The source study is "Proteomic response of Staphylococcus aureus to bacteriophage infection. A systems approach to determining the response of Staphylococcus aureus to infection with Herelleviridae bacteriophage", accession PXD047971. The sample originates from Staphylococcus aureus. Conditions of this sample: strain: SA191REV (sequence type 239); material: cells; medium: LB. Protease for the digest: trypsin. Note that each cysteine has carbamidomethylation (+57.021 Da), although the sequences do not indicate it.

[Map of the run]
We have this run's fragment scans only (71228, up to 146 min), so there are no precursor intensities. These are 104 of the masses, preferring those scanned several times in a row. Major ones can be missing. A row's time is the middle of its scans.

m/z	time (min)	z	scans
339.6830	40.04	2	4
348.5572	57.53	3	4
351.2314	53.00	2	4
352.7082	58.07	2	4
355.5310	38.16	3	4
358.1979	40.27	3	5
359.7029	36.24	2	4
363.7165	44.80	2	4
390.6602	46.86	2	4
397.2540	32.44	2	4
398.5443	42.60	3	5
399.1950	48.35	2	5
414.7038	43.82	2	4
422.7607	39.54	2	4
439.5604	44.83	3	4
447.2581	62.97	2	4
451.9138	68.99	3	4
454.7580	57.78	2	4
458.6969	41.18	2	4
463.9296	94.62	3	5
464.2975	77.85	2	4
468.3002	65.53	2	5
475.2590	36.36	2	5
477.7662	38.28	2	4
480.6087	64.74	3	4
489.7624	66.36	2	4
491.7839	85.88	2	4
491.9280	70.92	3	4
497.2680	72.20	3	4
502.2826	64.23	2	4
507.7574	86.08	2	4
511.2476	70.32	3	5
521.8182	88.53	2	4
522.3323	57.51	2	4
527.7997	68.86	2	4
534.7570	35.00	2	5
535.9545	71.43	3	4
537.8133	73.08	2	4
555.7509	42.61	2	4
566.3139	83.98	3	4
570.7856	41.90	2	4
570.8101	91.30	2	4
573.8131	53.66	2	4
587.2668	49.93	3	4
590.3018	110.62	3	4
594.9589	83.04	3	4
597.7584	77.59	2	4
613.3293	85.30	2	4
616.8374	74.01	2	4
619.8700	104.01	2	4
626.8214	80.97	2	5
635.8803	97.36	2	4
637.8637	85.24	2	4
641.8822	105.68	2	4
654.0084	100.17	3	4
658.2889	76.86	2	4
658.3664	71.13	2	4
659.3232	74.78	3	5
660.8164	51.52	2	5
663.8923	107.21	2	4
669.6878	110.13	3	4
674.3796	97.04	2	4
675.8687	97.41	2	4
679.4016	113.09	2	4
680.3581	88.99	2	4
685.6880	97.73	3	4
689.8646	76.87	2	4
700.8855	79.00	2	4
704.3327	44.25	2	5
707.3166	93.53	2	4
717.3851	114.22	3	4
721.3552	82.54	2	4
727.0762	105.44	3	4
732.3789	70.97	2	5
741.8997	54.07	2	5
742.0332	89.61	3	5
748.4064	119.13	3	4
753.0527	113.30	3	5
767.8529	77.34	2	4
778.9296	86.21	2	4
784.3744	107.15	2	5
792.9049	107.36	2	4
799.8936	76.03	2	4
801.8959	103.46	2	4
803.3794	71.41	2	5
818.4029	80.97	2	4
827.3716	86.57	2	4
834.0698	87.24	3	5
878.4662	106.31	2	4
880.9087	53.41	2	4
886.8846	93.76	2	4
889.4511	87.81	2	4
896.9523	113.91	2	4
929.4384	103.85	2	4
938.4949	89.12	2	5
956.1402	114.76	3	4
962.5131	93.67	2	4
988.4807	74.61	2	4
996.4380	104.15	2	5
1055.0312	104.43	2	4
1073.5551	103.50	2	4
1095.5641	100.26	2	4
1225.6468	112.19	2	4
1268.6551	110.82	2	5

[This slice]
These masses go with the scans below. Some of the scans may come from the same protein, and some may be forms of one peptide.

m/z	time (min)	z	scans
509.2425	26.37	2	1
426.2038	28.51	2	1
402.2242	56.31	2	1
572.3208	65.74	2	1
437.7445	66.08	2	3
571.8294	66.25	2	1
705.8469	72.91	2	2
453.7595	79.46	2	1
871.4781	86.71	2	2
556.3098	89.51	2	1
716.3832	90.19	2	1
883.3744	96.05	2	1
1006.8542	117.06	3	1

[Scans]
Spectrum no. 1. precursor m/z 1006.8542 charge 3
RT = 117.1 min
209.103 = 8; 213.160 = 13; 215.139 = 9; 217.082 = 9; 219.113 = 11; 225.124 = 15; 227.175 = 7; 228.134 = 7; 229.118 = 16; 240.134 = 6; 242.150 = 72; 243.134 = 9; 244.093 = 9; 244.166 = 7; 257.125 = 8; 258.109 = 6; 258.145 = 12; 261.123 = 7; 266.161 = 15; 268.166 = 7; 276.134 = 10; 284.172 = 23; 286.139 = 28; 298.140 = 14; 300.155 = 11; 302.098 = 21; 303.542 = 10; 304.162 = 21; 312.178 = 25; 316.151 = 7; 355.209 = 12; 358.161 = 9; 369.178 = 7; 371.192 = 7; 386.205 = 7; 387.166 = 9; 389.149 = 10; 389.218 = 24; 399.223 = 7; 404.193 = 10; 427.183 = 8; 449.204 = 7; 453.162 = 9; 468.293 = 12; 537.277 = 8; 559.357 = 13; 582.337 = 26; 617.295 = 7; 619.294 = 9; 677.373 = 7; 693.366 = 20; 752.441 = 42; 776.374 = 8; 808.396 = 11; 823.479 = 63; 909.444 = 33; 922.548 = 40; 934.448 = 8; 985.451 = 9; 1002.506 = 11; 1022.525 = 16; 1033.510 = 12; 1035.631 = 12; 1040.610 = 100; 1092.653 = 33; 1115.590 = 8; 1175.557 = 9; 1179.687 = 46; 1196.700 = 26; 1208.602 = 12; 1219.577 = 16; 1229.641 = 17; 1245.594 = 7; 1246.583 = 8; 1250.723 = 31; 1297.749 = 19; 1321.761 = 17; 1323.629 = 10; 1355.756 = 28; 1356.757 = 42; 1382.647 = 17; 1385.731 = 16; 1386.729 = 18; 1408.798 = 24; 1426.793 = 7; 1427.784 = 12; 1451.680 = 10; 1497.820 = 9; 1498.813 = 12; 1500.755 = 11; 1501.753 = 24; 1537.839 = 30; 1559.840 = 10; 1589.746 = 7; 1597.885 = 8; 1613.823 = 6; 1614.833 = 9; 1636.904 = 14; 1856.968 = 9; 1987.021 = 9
Marked peaks: y2 +HK at 284.17, y3 +A at 355.21, y4 +L at 468.29, y5 +N at 582.34, y7 +GI at 752.44, y8 +A at 823.48, y9 +V at 922.55, y10 +L at 1035.63, y11 +G at 1092.65, y12 +S at 1179.69, y13 +A at 1250.72, y14 +A at 1321.76, y15 +S at 1408.80, y16 +E at 1537.84, y17 +V at 1636.90, b2 +IQ at 242.15, b3 +F at 389.22, b7 at 776.37, b9 +TG at 934.45, b10 +V at 1033.51, b12 +EG at 1219.58, b13 +Y at 1382.65, y2-H2O at 266.16, b2-NH3 at 225.12, internal-VAG at 228.13, internal-TGV-H2O at 240.13, internal-AGQ at 257.13, internal-TGV at 258.15, internal-FAG at 276.13, internal-GVE at 286.14, internal-VES-H2O at 298.14, internal-VES at 316.15, internal-QFAG at 404.19, internal-VEGY at 449.20
Suggested sequence: IQFAGQMTGVEGYVESAASGLVAGINLAHK 0.99
Protein: Methylenetetrahydrofolate--tRNA-(uracil-5-)-methyltransferase TrmFO (trmFO, P64234)

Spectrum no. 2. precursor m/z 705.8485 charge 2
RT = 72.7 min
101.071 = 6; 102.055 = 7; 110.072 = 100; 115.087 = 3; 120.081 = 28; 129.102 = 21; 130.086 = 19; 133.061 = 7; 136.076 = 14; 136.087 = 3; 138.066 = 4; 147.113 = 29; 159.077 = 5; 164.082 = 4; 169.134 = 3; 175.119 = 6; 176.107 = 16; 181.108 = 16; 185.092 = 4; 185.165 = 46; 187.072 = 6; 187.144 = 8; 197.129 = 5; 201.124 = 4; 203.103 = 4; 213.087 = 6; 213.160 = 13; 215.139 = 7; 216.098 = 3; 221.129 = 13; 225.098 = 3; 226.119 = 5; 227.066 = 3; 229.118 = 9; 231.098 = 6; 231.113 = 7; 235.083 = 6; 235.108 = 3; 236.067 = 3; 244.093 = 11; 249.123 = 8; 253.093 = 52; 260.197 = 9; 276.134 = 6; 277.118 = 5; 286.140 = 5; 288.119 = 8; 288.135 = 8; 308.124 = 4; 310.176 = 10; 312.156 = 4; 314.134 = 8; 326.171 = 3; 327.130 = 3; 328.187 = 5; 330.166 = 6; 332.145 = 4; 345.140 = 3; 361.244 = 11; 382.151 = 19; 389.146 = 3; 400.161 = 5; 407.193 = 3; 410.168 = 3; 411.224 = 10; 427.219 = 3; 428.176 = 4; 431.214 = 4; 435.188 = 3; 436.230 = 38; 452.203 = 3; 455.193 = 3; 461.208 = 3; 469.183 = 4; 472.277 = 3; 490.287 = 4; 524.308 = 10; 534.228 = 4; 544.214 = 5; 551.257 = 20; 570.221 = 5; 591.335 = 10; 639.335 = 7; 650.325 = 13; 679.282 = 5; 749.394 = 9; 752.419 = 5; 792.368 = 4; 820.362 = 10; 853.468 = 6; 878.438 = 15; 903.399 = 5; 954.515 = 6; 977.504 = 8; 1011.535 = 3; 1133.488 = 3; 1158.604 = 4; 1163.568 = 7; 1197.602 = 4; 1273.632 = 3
Marked peaks: y1 +K at 147.11, y2 +L at 260.20, y3 +T at 361.24, y4 +E at 490.29, y5 +T at 591.34, y9 at 1011.54, y10 +F at 1158.60, y11 +D at 1273.63, b2 +HD at 253.09, b3 +F at 400.16, b5 +SG at 544.21, b7 +YI at 820.36, b8++ +T at 461.21, y1-H2O at 129.10, y1-NH3 at 130.09, y4-H2O at 472.28, b2-H2O at 235.08, b3-H2O at 382.15, b4-H2O at 469.18, b6-H2O++ at 345.14, b8-H2O at 903.40, b8-H2O++ at 452.20, b10-H2O at 1133.49, a2 at 225.10, a7 at 792.37, internal-SGY at 308.12, internal-TET-H2O at 314.13, internal-TET at 332.15, internal-FSGY at 455.19, imm(E) at 102.06, imm(H) at 110.07, imm(F) at 120.08, imm(Y) at 136.08
Suggested sequence: HDFSGYITETLK 0.99
Protein: Methylenetetrahydrofolate--tRNA-(uracil-5-)-methyltransferase TrmFO (trmFO, P64234)
Likely co-fragmented peptide: LVDQTTLDLTYK/2 at m/z 705.38, with b2 at 213.16, y2 at 310.18, b3 at 328.19, y3 at 411.22, y4 at 524.31, y5 at 639.34, y6 at 752.42, y7 at 853.47, y8 at 954.52, y10 at 1197.60

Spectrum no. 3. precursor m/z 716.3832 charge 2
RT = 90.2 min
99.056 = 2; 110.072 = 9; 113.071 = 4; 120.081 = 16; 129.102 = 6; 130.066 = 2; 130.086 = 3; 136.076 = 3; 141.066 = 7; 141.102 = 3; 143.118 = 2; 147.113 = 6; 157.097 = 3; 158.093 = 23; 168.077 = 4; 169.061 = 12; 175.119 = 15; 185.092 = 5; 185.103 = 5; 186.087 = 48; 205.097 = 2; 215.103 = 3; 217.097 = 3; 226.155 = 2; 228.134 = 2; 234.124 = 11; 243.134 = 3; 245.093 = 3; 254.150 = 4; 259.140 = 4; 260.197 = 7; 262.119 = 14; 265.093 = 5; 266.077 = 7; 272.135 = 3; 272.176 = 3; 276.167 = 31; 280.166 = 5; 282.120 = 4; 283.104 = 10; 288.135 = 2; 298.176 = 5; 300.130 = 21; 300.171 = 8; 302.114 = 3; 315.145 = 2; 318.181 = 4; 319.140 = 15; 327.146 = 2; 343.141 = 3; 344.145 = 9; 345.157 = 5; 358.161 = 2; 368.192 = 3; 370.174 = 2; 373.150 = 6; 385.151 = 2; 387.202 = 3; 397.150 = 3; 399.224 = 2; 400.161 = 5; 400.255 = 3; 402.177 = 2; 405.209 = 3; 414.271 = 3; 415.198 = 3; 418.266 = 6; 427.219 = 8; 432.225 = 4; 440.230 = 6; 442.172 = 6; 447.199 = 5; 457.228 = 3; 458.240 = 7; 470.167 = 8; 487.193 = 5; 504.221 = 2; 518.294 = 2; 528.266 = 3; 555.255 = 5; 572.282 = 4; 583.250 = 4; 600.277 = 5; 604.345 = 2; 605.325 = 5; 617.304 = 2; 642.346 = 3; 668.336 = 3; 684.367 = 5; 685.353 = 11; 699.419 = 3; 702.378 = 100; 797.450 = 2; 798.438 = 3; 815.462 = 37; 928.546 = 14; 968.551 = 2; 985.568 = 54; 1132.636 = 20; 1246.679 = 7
Marked peaks: y1 +R at 175.12, y2 +T at 276.17, y3 +E at 405.21, y4 +L at 518.29, y5 +S at 605.33, y6 +P at 702.38, y7 +L at 815.46, y8 +L at 928.55, y9 +G at 985.57, y10 +F at 1132.64, y11 +N at 1246.68, b2 +NA at 186.09, b3 +N at 300.13, b4 +F at 447.20, b5 +G at 504.22, b6 +L at 617.30, y2-NH3 at 259.14, y3-H2O at 387.20, y6-H2O at 684.37, y6-NH3 at 685.35, y7-H2O at 797.45, y7-NH3 at 798.44, b2-H2O at 168.08, b2-NH3 at 169.06, b3-H2O at 282.12, b3-NH3 at 283.10, b5-NH3 at 487.19, b6-NH3 at 600.28, a2 at 158.09, a3 at 272.14, internal-PS-CO at 157.10, internal-PS at 185.09, internal-FG at 205.10, internal-NF-CO at 234.12, internal-LE at 243.13, internal-NF at 262.12, internal-LPS-H2O at 280.17, internal-LPS at 298.18, internal-FGL at 318.18, internal-NFG at 319.14, internal-PSLE at 427.22, internal-NFGL at 432.23, internal-PSLET at 528.27, imm(F) at 120.08
Suggested sequence: NANFGLLPSLETR 0.99
Protein: Methylenetetrahydrofolate--tRNA-(uracil-5-)-methyltransferase TrmFO (trmFO, P64234)

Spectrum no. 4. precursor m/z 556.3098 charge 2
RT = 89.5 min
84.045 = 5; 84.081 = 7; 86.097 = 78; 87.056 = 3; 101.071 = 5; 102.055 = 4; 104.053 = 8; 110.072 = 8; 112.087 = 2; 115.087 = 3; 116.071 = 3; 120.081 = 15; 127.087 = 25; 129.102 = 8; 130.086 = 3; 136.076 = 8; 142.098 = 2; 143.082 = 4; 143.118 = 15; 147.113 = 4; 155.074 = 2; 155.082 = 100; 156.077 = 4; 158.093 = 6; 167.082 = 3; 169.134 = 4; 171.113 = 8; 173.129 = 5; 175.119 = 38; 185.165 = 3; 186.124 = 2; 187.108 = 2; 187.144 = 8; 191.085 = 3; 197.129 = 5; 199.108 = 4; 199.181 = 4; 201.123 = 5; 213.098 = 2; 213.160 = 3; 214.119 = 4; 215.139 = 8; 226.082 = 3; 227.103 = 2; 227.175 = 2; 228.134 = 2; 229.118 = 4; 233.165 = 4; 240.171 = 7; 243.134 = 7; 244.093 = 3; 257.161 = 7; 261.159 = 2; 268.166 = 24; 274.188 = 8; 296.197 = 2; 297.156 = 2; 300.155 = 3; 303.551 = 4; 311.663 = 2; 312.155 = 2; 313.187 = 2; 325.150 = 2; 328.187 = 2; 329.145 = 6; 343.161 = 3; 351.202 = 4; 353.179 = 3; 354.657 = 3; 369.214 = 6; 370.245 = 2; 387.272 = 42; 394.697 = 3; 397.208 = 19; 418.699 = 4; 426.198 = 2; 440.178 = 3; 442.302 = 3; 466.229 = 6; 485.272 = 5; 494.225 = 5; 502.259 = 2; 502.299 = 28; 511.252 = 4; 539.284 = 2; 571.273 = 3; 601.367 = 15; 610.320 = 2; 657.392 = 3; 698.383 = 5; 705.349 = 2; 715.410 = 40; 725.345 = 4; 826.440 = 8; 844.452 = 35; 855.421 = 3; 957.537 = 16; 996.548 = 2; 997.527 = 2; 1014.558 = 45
Marked peaks: y1 +R at 175.12, y2 +V at 274.19, y3 +I at 387.27, y4 +D at 502.30, y5 +V at 601.37, y6 +N at 715.41, y7 +E at 844.45, y8 +L at 957.54, y9 +G at 1014.56, b2 +PG at 155.08, b3 +L at 268.17, b4 +E at 397.21, b5 +N at 511.25, b6 +V at 610.32, b7 +D at 725.35, y1-NH3 at 158.09, y2-NH3 at 257.16, y3-NH3 at 370.25, y4-NH3 at 485.27, y6-NH3 at 698.38, y7-H2O at 826.44, y9-H2O at 996.55, y9-NH3 at 997.53, b5-NH3 at 494.23, a2 at 127.09, a3 at 240.17, a4 at 369.21, internal-GL-CO at 143.12, internal-GL at 171.11, internal-IV-CO at 185.17, internal-NV-CO at 186.12, internal-DI-CO at 201.12, internal-IV at 213.16, internal-NV at 214.12, internal-LE-CO at 215.14, internal-EN-H2O at 226.08, internal-DI at 229.12, internal-LE at 243.13, internal-EN at 244.09, internal-GLE at 300.16, internal-ENV-H2O at 325.15, internal-VDI at 328.19, internal-NVD at 329.15, internal-ENV at 343.16, imm(E-H2O) at 84.05, imm(L/I) at 86.10, imm(N) at 87.06, imm(E) at 102.06, imm(R-NH3) at 112.09
Suggested sequence: PGLENVDIVR 0.99
Protein: Methylenetetrahydrofolate--tRNA-(uracil-5-)-methyltransferase TrmFO (trmFO, P64234)

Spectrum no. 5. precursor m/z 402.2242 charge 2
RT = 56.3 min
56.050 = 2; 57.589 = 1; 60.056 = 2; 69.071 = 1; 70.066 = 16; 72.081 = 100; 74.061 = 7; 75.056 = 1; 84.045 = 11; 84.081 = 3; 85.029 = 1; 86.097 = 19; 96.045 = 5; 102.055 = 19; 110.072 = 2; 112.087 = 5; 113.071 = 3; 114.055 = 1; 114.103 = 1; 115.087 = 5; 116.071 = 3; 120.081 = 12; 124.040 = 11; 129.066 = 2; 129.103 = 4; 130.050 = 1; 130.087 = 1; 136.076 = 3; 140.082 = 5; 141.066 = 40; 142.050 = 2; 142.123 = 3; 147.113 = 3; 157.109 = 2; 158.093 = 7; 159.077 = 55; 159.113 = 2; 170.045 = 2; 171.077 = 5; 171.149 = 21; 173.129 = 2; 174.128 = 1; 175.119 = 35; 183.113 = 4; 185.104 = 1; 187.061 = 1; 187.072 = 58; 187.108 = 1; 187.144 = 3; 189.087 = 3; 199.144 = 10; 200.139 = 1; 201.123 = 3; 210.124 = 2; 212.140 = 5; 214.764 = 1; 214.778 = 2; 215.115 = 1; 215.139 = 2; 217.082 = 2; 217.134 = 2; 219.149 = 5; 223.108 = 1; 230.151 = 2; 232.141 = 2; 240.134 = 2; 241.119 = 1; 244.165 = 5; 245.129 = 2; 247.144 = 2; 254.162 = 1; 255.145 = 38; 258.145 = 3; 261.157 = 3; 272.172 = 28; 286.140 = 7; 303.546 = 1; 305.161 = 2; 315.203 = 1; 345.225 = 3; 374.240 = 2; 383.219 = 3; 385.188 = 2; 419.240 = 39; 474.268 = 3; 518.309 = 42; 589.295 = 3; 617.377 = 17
Marked peaks: y1 +R at 175.12, y2 +P at 272.17, y3 +F at 419.24, y4 +V at 518.31, y5 +V at 617.38, b2 +GE at 187.07, b3 +V at 286.14, y1-H2O at 157.11, y1-NH3 at 158.09, y2-H2O at 254.16, y2-NH3 at 255.15, a2 at 159.08, a3 at 258.15, internal-VV-CO at 171.15, internal-VV at 199.14, internal-FP-CO at 217.13, internal-VF-CO at 219.15, internal-FP at 245.13, internal-VF at 247.14, imm(P) at 70.07, imm(V) at 72.08, imm(E-H2O) at 84.05, imm(E) at 102.06, imm(R-NH3) at 112.09, imm(F) at 120.08
Suggested sequence: GEVVFPR 0.98
Protein: Methylenetetrahydrofolate--tRNA-(uracil-5-)-methyltransferase TrmFO (trmFO, P64234)

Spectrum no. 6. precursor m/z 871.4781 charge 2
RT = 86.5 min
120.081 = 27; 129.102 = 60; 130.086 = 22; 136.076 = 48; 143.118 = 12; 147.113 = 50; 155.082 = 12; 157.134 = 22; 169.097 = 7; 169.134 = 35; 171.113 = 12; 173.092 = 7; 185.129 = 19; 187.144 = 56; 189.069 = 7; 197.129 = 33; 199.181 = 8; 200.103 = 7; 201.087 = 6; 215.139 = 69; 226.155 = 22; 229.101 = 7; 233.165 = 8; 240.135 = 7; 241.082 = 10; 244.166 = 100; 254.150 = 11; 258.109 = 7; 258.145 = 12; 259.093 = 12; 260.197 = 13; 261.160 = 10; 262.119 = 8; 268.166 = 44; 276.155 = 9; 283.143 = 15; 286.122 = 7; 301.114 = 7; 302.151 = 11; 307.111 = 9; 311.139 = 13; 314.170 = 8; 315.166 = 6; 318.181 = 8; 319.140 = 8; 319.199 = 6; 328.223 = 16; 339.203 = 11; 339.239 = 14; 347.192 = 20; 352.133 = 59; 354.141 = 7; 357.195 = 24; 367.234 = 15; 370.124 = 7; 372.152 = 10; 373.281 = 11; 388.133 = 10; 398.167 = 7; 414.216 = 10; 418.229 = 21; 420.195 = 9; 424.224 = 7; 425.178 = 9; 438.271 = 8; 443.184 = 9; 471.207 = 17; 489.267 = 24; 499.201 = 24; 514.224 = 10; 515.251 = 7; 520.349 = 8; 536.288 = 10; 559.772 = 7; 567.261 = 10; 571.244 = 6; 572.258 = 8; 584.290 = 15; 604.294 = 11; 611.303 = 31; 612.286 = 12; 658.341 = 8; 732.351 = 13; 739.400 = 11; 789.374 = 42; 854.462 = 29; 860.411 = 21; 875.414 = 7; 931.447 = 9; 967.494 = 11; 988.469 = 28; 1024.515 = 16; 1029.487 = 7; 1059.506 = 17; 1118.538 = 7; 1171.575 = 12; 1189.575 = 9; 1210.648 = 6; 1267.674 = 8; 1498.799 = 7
Marked peaks: y1 +K at 147.11, y2 +P at 244.17, y6 at 658.34, y8 +PV at 854.46, y11 +PMK at 1210.65, y12 +G at 1267.67, b2 +TL at 215.14, b3 +L at 328.22, b14 at 1498.80, y1-H2O at 129.10, y1-NH3 at 130.09, y2-H2O at 226.16, y4-NH3 at 471.21, y5-NH3 at 584.29, y7-H2O at 739.40, b2-H2O at 197.13, a2 at 187.14, internal-PVG at 254.15, internal-GPM at 286.12, internal-FGP at 302.15, internal-LFG at 318.18, internal-PMK at 357.20, internal-PVGL at 367.23, internal-GPMK at 414.22, internal-PVGLED at 611.30, imm(F) at 120.08
Suggested sequence: TLLFGPMKPVGLEDPK 0.99
Protein: Methylenetetrahydrofolate--tRNA-(uracil-5-)-methyltransferase TrmFO (trmFO, P64234)
Likely co-fragmented peptide: AIEEEFGVTAAAPVAVAGAAGGADAAAEK/3 at m/z 872.11, with b2 at 185.13, y2 at 276.16, b3 at 314.17, y3 at 347.19, y4 at 418.23, y5 at 489.27, b5 at 572.26, y6 at 604.29, y8 at 732.35, y9 at 789.37, y10 at 860.41, b8 at 875.41, y11 at 931.45, y12 at 988.47, y13 at 1059.51, b11 at 1118.54, b12 at 1189.58

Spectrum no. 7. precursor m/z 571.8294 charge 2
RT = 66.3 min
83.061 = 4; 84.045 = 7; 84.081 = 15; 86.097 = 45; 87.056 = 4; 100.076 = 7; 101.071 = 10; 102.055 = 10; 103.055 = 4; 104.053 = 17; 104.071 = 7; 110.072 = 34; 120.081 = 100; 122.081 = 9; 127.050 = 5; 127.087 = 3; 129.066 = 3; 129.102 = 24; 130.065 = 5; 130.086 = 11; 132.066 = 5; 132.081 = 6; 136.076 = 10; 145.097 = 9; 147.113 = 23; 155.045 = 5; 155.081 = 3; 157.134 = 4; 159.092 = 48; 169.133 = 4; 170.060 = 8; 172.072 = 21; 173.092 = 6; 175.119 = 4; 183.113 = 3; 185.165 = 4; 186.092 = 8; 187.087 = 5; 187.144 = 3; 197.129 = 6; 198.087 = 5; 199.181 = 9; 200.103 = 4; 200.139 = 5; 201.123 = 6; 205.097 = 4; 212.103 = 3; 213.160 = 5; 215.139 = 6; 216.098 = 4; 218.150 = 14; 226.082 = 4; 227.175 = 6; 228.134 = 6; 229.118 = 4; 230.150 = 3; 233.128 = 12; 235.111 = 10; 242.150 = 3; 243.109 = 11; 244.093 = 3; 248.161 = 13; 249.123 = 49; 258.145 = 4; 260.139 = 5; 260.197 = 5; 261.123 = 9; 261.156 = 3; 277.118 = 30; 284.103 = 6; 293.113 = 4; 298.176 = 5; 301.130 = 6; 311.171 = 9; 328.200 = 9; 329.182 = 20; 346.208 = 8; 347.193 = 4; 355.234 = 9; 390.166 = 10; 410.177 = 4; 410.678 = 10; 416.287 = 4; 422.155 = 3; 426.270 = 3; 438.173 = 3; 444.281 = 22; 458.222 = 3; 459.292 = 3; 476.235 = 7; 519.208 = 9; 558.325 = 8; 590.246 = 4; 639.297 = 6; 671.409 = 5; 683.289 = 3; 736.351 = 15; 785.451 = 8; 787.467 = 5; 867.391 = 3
Marked peaks: y1 +K at 147.11, y2 +L at 260.20, y4 +GV at 416.29, y8 at 787.47, b2 +GN at 172.07, b3 +A at 243.11, y1-H2O at 129.10, y1-NH3 at 130.09, b2-NH3 at 155.05, b3-NH3 at 226.08, imm(K-NH3) at 84.08, imm(L/I) at 86.10, imm(N) at 87.06
Suggested sequence: GNALTNGVGVLK 0.90
Protein: Methylenetetrahydrofolate--tRNA-(uracil-5-)-methyltransferase TrmFO (trmFO, P64234)
Likely co-fragmented peptide: FEMPYEEAK/2 at m/z 572.25, with y2 at 218.15, b2 at 277.12, y3 at 347.19, y4 at 476.24, y5 at 639.30, y6 at 736.35, y7 at 867.39

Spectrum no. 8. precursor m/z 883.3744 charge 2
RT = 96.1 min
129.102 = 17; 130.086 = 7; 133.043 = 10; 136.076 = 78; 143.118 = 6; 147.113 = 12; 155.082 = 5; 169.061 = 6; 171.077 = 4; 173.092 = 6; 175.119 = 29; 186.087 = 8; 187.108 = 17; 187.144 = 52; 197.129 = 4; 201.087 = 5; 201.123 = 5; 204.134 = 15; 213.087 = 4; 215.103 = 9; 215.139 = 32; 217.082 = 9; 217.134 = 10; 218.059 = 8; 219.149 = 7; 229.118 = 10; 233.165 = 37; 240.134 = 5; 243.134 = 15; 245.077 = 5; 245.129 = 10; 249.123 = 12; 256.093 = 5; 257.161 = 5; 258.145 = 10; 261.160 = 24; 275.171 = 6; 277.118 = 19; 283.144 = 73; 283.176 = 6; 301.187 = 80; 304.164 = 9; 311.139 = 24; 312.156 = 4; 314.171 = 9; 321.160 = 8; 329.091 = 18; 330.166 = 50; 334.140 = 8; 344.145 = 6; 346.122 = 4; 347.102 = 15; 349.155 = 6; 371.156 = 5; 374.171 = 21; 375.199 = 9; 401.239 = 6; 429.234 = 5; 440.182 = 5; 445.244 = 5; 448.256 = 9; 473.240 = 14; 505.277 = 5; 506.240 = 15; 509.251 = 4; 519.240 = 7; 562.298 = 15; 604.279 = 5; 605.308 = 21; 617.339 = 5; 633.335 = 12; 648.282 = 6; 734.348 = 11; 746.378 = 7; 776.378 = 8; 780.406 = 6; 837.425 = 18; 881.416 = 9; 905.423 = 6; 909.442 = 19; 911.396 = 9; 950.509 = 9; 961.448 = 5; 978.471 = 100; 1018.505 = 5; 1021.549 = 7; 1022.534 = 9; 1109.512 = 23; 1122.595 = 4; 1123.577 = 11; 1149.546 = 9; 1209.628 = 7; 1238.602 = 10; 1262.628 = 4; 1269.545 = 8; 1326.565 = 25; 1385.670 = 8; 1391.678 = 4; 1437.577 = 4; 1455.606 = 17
Marked peaks: y1 +R at 175.12, y2 +E at 304.16, y3 +A at 375.20, y4 +M at 506.24, y5 +V at 605.31, y6 +E at 734.35, y7 +F at 881.42, y8 +P at 978.47, y9 +M at 1109.51, y10 +C at 1269.55, y11 +G at 1326.57, y12 +E at 1455.61, b2 +YF at 311.14, b3 +E at 440.18, y8-NH3 at 961.45, a2 at 283.14, internal-EGC-H2O at 329.09, internal-FEG at 334.14, internal-EGC at 347.10, internal-PFE at 374.17, internal-PFEV at 473.24, internal-PFEVM at 604.28, imm(C(cam)) at 133.04, imm(Y) at 136.08
Suggested sequence: YFEGCMPFEVMAER 0.99
Protein: Methylenetetrahydrofolate--tRNA-(uracil-5-)-methyltransferase TrmFO (trmFO, P64234)

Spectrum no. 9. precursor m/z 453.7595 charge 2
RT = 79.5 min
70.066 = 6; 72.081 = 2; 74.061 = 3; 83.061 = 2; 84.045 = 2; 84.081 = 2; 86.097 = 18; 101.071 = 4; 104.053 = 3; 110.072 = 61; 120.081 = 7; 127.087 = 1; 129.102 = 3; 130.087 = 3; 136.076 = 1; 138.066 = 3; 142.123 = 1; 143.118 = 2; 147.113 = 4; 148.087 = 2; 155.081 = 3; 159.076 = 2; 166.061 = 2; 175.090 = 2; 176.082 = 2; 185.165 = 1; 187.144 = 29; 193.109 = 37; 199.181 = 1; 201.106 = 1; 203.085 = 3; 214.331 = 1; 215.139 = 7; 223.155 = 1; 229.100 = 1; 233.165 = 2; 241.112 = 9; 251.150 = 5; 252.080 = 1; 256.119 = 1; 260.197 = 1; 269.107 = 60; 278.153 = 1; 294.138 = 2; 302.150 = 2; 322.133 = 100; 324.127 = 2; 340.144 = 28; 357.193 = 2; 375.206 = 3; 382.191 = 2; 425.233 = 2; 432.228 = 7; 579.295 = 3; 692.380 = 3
Against scan 6, the neutral mass is about 835.44 Da lighter. Recurring here: scan 6's b2 and y1. Shifted by that mass: that scan's y11 to 375.21 (y3 here), y12 to 432.23 (y4 here).
Marked peaks: y1 +K at 147.11, y2 +M at 278.15, y3 +P at 375.21, y4 +G at 432.23, y5 +F at 579.30, y6 +L at 692.38, b2 +TL at 215.14, y1-H2O at 129.10, y1-NH3 at 130.09, y3-H2O at 357.19, a1 at 74.06, a2 at 187.14, internal-FGP at 302.15, imm(P) at 70.07, imm(K-NH3) at 84.08, imm(L/I) at 86.10, imm(M) at 104.05, imm(F) at 120.08
Suggested sequence: TLLFGPMK 0.90
Protein: Methylenetetrahydrofolate--tRNA-(uracil-5-)-methyltransferase TrmFO (trmFO, P64234)

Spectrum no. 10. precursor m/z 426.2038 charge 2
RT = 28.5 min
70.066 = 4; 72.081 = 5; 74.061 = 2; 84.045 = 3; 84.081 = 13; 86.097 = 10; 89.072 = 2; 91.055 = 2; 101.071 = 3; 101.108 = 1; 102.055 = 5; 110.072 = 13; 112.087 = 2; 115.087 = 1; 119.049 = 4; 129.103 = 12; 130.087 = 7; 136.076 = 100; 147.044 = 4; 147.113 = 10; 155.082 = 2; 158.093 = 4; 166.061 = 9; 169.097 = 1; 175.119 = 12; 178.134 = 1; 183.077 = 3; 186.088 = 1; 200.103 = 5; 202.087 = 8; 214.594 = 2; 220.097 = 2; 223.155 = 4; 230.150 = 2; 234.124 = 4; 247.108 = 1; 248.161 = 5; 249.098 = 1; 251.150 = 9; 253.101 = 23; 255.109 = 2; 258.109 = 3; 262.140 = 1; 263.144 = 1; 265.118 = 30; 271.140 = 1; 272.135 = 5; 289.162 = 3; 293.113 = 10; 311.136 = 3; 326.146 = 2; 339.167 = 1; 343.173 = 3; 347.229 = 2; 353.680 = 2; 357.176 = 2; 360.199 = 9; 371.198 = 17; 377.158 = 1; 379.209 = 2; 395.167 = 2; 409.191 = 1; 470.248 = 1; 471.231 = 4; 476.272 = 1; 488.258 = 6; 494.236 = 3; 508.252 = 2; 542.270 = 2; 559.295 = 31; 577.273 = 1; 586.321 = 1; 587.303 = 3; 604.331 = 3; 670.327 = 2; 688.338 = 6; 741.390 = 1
Marked peaks: y1 +R at 175.12, y2 +N at 289.16, y3 +A at 360.20, y4 +Q at 488.26, y5 +A at 559.30, y6 +E at 688.34, b2 +YE at 293.11, y1-NH3 at 158.09, y2-NH3 at 272.14, y3-NH3 at 343.17, y4-H2O at 470.25, y4-NH3 at 471.23, y5-NH3 at 542.27, y6-H2O at 670.33, a2 at 265.12, internal-AN at 186.09, internal-AQ at 200.10, internal-AQA at 271.14, imm(E-H2O) at 84.05, imm(Q) at 101.07, imm(E) at 102.06, imm(R-NH3) at 112.09, imm(Y) at 136.08
Suggested sequence: YEAQANR 0.99
Protein: Methylenetetrahydrofolate--tRNA-(uracil-5-)-methyltransferase TrmFO (trmFO, P64234)

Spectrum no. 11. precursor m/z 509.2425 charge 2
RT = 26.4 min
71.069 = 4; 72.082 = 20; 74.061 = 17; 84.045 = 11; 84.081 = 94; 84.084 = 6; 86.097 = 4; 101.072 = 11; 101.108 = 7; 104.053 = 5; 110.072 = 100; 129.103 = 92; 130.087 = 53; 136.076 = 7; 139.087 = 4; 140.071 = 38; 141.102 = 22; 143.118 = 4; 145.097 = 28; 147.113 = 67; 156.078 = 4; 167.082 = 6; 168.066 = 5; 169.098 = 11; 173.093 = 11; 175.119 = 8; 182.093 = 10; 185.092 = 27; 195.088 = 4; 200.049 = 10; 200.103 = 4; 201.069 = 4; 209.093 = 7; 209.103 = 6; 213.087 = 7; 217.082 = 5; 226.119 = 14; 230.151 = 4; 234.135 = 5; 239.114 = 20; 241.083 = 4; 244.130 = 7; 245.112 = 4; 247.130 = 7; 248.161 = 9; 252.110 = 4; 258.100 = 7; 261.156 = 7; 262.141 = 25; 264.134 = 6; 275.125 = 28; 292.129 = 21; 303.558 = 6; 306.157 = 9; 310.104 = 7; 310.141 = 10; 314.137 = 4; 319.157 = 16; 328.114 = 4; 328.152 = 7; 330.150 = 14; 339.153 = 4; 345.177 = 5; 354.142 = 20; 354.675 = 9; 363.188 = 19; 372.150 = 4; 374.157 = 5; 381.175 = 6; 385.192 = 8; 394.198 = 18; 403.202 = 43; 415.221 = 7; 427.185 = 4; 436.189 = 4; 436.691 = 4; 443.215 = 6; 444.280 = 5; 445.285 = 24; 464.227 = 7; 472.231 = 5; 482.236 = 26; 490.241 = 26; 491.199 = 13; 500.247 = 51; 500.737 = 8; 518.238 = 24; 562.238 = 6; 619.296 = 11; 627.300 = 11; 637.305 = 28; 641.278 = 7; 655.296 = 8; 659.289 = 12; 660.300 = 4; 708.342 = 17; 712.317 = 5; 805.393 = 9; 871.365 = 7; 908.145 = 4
Marked peaks: y1 +K at 147.11, y2 +D at 262.14, y3 +T at 363.19, y4 +H at 500.25, y5 +H at 637.31, y5++ at 319.16, y6 +A at 708.34, y6++ at 354.68, y7 +P at 805.39, y7++ at 403.20, b2 +(-17.03)-QT at 213.09, b3 +P at 310.14, b4 +A at 381.18, b5 +H at 518.24, b6 +H at 655.30, b6++ at 328.15, b8 +TD at 871.37, b8++ at 436.19, y1-H2O at 129.10, y1-NH3 at 130.09, y2-H2O at 244.13, y2-NH3 at 245.11, y3-H2O at 345.18, y4-H2O at 482.24, y5-H2O at 619.30, y7-H2O++ at 394.20, b3-H2O at 292.13, b8-H2O++ at 427.19, a1 at 84.05, a2 at 185.09, a5 at 490.24, a6 at 627.30, internal-PA-CO at 141.10, internal-PA at 169.10, internal-AH at 209.10, internal-TD at 217.08, internal-HT at 239.11, internal-HH-CO at 247.13, internal-HH at 275.13, internal-PAH at 306.16, internal-HTD at 354.14, internal-PAHH at 443.22, internal-HHTD at 491.20, internal-PAHHTD at 659.29, imm(T) at 74.06, imm(K-NH3) at 84.08, imm(Q) at 101.07, imm(K) at 101.11, imm(H) at 110.07, b8++ isotope at 436.69
Suggested sequence: (-17.03)-QTPAHHTDK 0.99
Protein: Methylenetetrahydrofolate--tRNA-(uracil-5-)-methyltransferase TrmFO (trmFO, P64234)

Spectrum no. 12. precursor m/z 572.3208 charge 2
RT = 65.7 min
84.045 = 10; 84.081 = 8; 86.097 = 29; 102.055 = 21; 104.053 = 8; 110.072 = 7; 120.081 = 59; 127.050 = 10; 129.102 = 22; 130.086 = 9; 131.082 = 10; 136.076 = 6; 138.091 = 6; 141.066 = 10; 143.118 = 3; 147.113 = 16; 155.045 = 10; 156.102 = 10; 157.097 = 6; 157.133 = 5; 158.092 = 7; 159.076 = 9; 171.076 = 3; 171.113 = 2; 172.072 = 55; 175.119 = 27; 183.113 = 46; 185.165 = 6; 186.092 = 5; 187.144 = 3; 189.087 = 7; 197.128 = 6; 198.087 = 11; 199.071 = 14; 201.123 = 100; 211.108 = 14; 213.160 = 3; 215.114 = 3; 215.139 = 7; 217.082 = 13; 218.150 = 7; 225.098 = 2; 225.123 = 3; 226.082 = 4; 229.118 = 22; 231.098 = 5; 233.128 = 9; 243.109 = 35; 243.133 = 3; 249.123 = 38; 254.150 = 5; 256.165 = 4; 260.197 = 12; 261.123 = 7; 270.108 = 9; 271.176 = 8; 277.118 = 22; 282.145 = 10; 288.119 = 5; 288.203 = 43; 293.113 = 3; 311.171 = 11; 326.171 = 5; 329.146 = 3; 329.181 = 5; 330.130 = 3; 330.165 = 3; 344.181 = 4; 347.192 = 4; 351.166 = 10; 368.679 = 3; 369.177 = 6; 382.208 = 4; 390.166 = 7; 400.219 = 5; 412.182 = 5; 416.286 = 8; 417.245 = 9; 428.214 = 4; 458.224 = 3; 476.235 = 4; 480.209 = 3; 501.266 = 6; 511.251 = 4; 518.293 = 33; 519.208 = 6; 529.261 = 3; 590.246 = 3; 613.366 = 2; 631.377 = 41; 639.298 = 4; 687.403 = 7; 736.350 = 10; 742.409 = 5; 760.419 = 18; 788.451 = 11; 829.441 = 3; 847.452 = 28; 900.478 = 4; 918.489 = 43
Relative to scan 7, the neutral mass is about 0.98 Da heavier. Shared peaks include that scan's b2, b3, y1, y2 and y4. Moved by the same mass: scan 7's y8 to 788.45.
Marked peaks: y1 +K at 147.11, y2 +L at 260.20, y4 +GV at 416.29, y7 +N(+0.98)GV at 687.40, y8 +T at 788.45, b2 +GN at 172.07, b3 +A at 243.11, y1-H2O at 129.10, y1-NH3 at 130.09, b2-NH3 at 155.05, b3-H2O at 225.10, b3-NH3 at 226.08, a3 at 215.11, imm(K-NH3) at 84.08, imm(L/I) at 86.10
Suggested sequence: GNALTN(+0.98)GVGVLK 0.95
Protein: Methylenetetrahydrofolate--tRNA-(uracil-5-)-methyltransferase TrmFO (trmFO, P64234)

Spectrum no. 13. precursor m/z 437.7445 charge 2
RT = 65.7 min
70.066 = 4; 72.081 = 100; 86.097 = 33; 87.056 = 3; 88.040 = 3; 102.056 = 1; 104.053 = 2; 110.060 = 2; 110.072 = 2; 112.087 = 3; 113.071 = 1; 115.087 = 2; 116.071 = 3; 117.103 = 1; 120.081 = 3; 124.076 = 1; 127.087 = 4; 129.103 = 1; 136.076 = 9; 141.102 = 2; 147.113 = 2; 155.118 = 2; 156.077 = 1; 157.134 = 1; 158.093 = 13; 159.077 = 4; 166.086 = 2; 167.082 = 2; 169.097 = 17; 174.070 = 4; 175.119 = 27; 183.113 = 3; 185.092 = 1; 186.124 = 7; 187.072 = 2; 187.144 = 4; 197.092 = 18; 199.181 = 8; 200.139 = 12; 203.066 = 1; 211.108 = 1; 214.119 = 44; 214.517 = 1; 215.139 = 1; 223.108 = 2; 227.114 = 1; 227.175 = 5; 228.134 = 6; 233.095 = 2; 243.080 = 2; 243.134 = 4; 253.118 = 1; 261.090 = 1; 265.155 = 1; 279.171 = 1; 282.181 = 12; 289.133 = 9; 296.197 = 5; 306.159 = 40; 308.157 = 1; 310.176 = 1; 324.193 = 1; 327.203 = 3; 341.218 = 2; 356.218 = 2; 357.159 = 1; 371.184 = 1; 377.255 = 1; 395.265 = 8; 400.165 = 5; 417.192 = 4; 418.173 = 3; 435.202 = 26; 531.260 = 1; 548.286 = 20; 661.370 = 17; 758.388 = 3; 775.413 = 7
Marked peaks: y1 +R at 175.12, y2 +M at 306.16, y3 +E at 435.20, y4 +I at 548.29, y5 +L at 661.37, y6 +N at 775.41, b2 +VN at 214.12, b3 +L at 327.20, y1-NH3 at 158.09, y2-NH3 at 289.13, y3-H2O at 417.19, y3-NH3 at 418.17, y4-NH3 at 531.26, y6-NH3 at 758.39, b2-NH3 at 197.09, b3-NH3 at 310.18, a2 at 186.12, internal-LI-CO at 199.18, internal-NL-CO at 200.14, internal-IE-CO at 215.14, internal-LI at 227.18, internal-NL at 228.13, internal-EM-CO at 233.10, internal-EM-H2O at 243.08, internal-IE at 243.13, internal-EM at 261.09, internal-NLI at 341.22, internal-LIE at 356.22, imm(V) at 72.08, imm(L/I) at 86.10, imm(N) at 87.06, imm(E) at 102.06, imm(M) at 104.05, imm(R-NH3) at 112.09
Suggested sequence: VNLIEMR 0.99
Protein: Methylenetetrahydrofolate--tRNA-(uracil-5-)-methyltransferase TrmFO (trmFO, P64234)

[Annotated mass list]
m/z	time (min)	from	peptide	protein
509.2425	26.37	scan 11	(-17.03)-QTPAHHTDK	trmFO
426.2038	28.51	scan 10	YEAQANR	trmFO
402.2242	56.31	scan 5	GEVVFPR	trmFO
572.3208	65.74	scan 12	GNALTN(+0.98)GVGVLK	trmFO
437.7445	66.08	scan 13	VNLIEMR	trmFO
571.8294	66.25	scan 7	GNALTNGVGVLK	trmFO
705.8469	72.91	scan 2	HDFSGYITETLK	trmFO
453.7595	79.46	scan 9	TLLFGPMK	trmFO
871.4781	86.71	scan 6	TLLFGPMKPVGLEDPK	trmFO
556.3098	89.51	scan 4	PGLENVDIVR	trmFO
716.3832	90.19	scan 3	NANFGLLPSLETR	trmFO
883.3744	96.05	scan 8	YFEGCMPFEVMAER	trmFO
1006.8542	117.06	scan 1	IQFAGQMTGVEGYVESAASGLVAGINLAHK	trmFO

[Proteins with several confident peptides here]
- Scans 1, 2, 3, 4, 5, 6, 7, 8, 9, 10, 11, 12 and 13: 12 peptides of Methylenetetrahydrofolate--tRNA-(uracil-5-)-methyltransferase TrmFO (trmFO, P64234). These scans cover residues 28-34, 38-46, 58-69, 99-110, 221-234, 238-253, 296-305, 333-362, 367-373, 397-409 and 417-423 of its 435 residues.